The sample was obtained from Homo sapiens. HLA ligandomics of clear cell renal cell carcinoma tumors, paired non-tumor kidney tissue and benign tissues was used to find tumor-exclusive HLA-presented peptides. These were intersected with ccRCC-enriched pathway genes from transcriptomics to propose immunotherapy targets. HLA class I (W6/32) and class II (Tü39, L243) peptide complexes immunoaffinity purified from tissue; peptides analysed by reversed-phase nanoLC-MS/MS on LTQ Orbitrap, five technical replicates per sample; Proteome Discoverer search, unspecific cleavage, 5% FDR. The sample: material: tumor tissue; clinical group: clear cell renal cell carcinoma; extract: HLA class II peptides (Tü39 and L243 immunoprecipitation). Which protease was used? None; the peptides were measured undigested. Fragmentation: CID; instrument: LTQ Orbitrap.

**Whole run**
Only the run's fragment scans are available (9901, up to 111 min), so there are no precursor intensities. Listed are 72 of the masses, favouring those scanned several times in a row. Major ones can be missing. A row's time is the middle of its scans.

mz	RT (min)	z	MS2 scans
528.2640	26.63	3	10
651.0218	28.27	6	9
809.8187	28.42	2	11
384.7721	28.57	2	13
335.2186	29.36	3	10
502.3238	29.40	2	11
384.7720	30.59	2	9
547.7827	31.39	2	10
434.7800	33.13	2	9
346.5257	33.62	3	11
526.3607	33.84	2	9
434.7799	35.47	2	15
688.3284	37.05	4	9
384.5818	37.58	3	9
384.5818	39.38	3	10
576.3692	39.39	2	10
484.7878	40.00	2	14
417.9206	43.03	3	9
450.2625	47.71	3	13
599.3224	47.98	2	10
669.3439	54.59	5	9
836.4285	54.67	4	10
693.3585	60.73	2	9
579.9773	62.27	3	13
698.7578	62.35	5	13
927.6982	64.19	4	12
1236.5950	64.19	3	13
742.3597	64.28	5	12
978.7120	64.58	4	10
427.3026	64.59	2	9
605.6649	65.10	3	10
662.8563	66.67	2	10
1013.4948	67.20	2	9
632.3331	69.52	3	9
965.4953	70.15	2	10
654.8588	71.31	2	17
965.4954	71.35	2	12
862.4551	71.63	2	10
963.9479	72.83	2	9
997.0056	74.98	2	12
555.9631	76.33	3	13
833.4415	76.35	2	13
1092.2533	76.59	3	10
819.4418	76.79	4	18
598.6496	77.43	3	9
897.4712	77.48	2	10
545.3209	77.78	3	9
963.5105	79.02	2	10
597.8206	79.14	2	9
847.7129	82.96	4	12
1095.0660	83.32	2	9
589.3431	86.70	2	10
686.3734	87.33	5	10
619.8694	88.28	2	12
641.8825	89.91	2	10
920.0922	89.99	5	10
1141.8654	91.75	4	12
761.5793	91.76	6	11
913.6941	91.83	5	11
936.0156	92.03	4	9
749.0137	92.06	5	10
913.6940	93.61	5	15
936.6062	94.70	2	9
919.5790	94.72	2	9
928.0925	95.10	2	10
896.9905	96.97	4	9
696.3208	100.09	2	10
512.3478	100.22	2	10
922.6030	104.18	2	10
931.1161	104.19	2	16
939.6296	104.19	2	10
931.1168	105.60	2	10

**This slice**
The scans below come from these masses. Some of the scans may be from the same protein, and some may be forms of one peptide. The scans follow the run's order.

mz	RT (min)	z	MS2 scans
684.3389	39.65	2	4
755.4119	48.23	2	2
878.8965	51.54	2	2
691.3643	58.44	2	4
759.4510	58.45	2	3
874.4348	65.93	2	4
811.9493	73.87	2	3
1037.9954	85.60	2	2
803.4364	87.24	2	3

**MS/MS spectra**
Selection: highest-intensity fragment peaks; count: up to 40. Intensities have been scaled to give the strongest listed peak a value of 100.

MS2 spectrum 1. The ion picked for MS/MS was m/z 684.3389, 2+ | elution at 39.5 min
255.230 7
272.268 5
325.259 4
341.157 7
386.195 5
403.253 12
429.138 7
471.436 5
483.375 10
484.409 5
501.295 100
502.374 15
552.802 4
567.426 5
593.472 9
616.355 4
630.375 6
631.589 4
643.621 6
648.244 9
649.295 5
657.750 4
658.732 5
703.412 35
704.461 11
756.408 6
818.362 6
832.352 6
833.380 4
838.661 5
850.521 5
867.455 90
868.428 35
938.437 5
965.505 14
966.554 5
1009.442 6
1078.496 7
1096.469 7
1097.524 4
Sequences that fit:
- FVRFDSDAASPR: 0.99
From: HLA class I histocompatibility antigen, C alpha chain (HLA-C, P10321) (or a close relative)
Assignments:
  403.253 b3
  501.295 y5
  818.362 y8
  938.437 b8
  1009.442 b9
  1078.496 b10-H2O
  1096.469 b10

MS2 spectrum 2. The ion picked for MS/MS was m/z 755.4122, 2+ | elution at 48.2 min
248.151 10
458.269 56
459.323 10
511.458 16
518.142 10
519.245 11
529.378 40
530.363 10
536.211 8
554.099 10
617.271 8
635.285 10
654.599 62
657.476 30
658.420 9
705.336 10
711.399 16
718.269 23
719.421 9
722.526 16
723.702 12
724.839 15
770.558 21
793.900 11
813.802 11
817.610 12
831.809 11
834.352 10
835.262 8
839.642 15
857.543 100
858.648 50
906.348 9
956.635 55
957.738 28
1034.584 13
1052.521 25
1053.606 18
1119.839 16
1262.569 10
Sequences that fit:
- SDTSYVSLKAPLTK: 0.90
From: C-reactive protein (CRP, P02741)
Assignments:
  248.151 y2
  536.211 b5-H2O
  635.285 b6-H2O
  857.543 y8
  956.635 y9
  1052.521 b10

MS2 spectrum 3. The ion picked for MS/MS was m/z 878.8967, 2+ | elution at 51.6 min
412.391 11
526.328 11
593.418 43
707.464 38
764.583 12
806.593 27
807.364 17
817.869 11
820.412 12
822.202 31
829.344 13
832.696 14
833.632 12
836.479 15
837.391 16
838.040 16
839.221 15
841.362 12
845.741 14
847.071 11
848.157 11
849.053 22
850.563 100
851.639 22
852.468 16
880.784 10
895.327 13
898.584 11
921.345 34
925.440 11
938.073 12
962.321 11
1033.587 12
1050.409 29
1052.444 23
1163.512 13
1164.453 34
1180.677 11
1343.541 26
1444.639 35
Sequences that fit:
- NPTTYQMDVNPEGKY: 0.90
From: Epidermal growth factor receptor (EGFR, P00533)
Assignments:
  1052.444 y9
  1163.512 y10-NH3
  1164.453 b10
  1343.541 y11
  1444.639 y12

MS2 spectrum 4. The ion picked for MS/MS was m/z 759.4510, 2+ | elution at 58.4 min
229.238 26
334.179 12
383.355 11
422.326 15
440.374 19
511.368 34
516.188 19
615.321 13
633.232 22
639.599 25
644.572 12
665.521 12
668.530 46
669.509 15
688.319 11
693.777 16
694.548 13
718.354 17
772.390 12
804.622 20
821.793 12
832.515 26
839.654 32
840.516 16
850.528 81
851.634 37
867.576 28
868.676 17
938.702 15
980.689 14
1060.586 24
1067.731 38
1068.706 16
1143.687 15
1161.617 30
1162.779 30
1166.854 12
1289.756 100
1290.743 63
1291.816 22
Sequences that fit:
- TSYVSLKAPLTKPL: 0.90
From: C-reactive protein (CRP, P02741)
Assignments:
  850.528 y8-NH3
  867.576 y8
  980.689 y9
  1060.586 b10
  1067.731 y10
  1143.687 b11-H2O
  1161.617 b11
  1289.756 b12
  1290.743 b12 M+1

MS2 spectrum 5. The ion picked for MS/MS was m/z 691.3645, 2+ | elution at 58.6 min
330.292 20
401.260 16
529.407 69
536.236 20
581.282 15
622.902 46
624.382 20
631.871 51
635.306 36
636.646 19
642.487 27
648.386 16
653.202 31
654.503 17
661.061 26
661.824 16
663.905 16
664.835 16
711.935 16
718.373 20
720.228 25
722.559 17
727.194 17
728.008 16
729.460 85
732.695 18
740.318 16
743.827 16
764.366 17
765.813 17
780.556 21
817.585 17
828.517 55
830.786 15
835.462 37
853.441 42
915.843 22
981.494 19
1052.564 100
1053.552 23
Sequences that fit:
- SDTSYVSLKAPLT: 0.90
From: C-reactive protein (CRP, P02741)
Assignments:
  729.460 y7
  740.318 b7
  828.517 y8
  981.494 b9
  1052.564 b10
  1053.552 b10 M+1

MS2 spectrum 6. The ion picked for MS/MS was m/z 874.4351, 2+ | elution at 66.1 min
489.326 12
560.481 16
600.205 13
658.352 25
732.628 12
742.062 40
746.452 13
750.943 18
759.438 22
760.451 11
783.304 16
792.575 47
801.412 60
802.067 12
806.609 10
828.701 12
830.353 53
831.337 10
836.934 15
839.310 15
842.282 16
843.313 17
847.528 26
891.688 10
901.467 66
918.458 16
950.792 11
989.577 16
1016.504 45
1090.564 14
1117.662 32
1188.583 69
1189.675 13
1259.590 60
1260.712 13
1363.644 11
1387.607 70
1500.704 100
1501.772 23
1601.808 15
Sequences that fit:
- DLRSWTAADTAAQITQ: 0.99
From: HLA class I histocompatibility antigen, C alpha chain (HLA-C, P10321) (or a close relative)
Assignments:
  658.352 b5
  801.412 b15^2
  901.467 b8
  918.458 y9
  1016.504 b9
  1090.564 y11
  1188.583 b11
  1259.590 b12
  1363.644 y13
  1387.607 b13
  1500.704 b14
  1501.772 y14-H2O
  1601.808 b15

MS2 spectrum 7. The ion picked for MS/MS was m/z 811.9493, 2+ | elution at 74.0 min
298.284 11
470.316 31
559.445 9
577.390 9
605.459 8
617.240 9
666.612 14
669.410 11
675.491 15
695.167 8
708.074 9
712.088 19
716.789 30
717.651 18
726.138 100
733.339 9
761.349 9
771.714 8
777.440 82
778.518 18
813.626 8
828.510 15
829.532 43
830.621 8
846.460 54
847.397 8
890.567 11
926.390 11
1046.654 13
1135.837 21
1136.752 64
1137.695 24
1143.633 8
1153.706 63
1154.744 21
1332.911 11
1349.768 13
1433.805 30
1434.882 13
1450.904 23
Sequences that fit:
- QGLYDRLPPLPVTPG: 0.90
From: Synaptic vesicle membrane protein VAT-1 homolog (VAT1, Q99536)
Assignments:
  733.339 b6
  777.440 y8
  846.460 b7
  890.567 y9
  1046.654 y10
  1143.633 y11-H2O
  1349.768 b12
  1433.805 b13-NH3

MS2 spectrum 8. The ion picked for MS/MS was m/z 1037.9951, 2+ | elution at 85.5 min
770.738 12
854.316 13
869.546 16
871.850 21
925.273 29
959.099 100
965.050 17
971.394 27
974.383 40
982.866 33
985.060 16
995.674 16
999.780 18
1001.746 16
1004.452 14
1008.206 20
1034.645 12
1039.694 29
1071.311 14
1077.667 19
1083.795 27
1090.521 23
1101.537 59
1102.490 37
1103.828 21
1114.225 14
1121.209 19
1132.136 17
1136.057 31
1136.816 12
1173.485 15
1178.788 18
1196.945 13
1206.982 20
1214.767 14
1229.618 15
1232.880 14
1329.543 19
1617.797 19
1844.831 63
Sequences that fit:
- DEPQYLDLPSTATSVNIPD: 0.60
- SSSSYRRMFGGPGTASRPSS: 0.15
- another sequence or form: 0.25
Different peptides fit this precursor.
From: Fibronectin (FN1, P02751), if the peptide is right
Assignments, taking the likeliest candidate:
  1004.452 y10
  1101.537 y11
  1617.797 b15
  1844.831 b17

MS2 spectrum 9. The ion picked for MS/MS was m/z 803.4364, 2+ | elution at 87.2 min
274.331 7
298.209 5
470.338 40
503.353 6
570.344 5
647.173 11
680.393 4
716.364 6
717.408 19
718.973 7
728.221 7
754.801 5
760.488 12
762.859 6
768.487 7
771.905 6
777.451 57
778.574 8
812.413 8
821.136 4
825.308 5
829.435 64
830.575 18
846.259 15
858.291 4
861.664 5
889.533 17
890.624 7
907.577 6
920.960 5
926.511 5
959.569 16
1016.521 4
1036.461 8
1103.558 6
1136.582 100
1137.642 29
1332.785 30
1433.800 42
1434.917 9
Sequences that fit:
- (pyro)-QGLYDRLPPLPVTPG: 0.90
From: Synaptic vesicle membrane protein VAT-1 homolog (VAT1, Q99536)
Assignments:
  680.393 y7
  716.364 b6
  717.408 b13^2
  777.451 y8
  812.413 b7-NH3
  829.435 b7
  926.511 b8
  1136.582 b10
  1332.785 b12
  1433.800 b13

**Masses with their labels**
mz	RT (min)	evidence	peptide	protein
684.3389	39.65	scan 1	FVRFDSDAASPR	HLA-C (or a close relative)
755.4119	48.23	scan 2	SDTSYVSLKAPLTK	CRP
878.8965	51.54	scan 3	NPTTYQMDVNPEGKY	EGFR
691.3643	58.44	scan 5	SDTSYVSLKAPLT	CRP
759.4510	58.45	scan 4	TSYVSLKAPLTKPL	CRP
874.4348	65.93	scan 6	DLRSWTAADTAAQITQ	HLA-C (or a close relative)
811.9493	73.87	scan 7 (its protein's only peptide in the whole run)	QGLYDRLPPLPVTPG	VAT1 (rests on one peptide)
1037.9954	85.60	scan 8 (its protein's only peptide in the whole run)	DEPQYLDLPSTATSVNIPD (uncertain)	FN1, if the peptide is right (rests on one peptide)
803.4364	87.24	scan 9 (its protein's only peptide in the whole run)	(pyro)-QGLYDRLPPLPVTPG	VAT1 (rests on one peptide)

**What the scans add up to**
- Scans 1 and 6: 2 peptides of HLA class I histocompatibility antigen, C alpha chain (HLA-C, P10321). These scans cover residues 57-68 and 153-168 of its 366 residues. Each could also come from a close relative.
- Scans 2, 4 and 5: 3 peptides of C-reactive protein (CRP, P02741). These scans cover residues 33-48 of its 224 residues.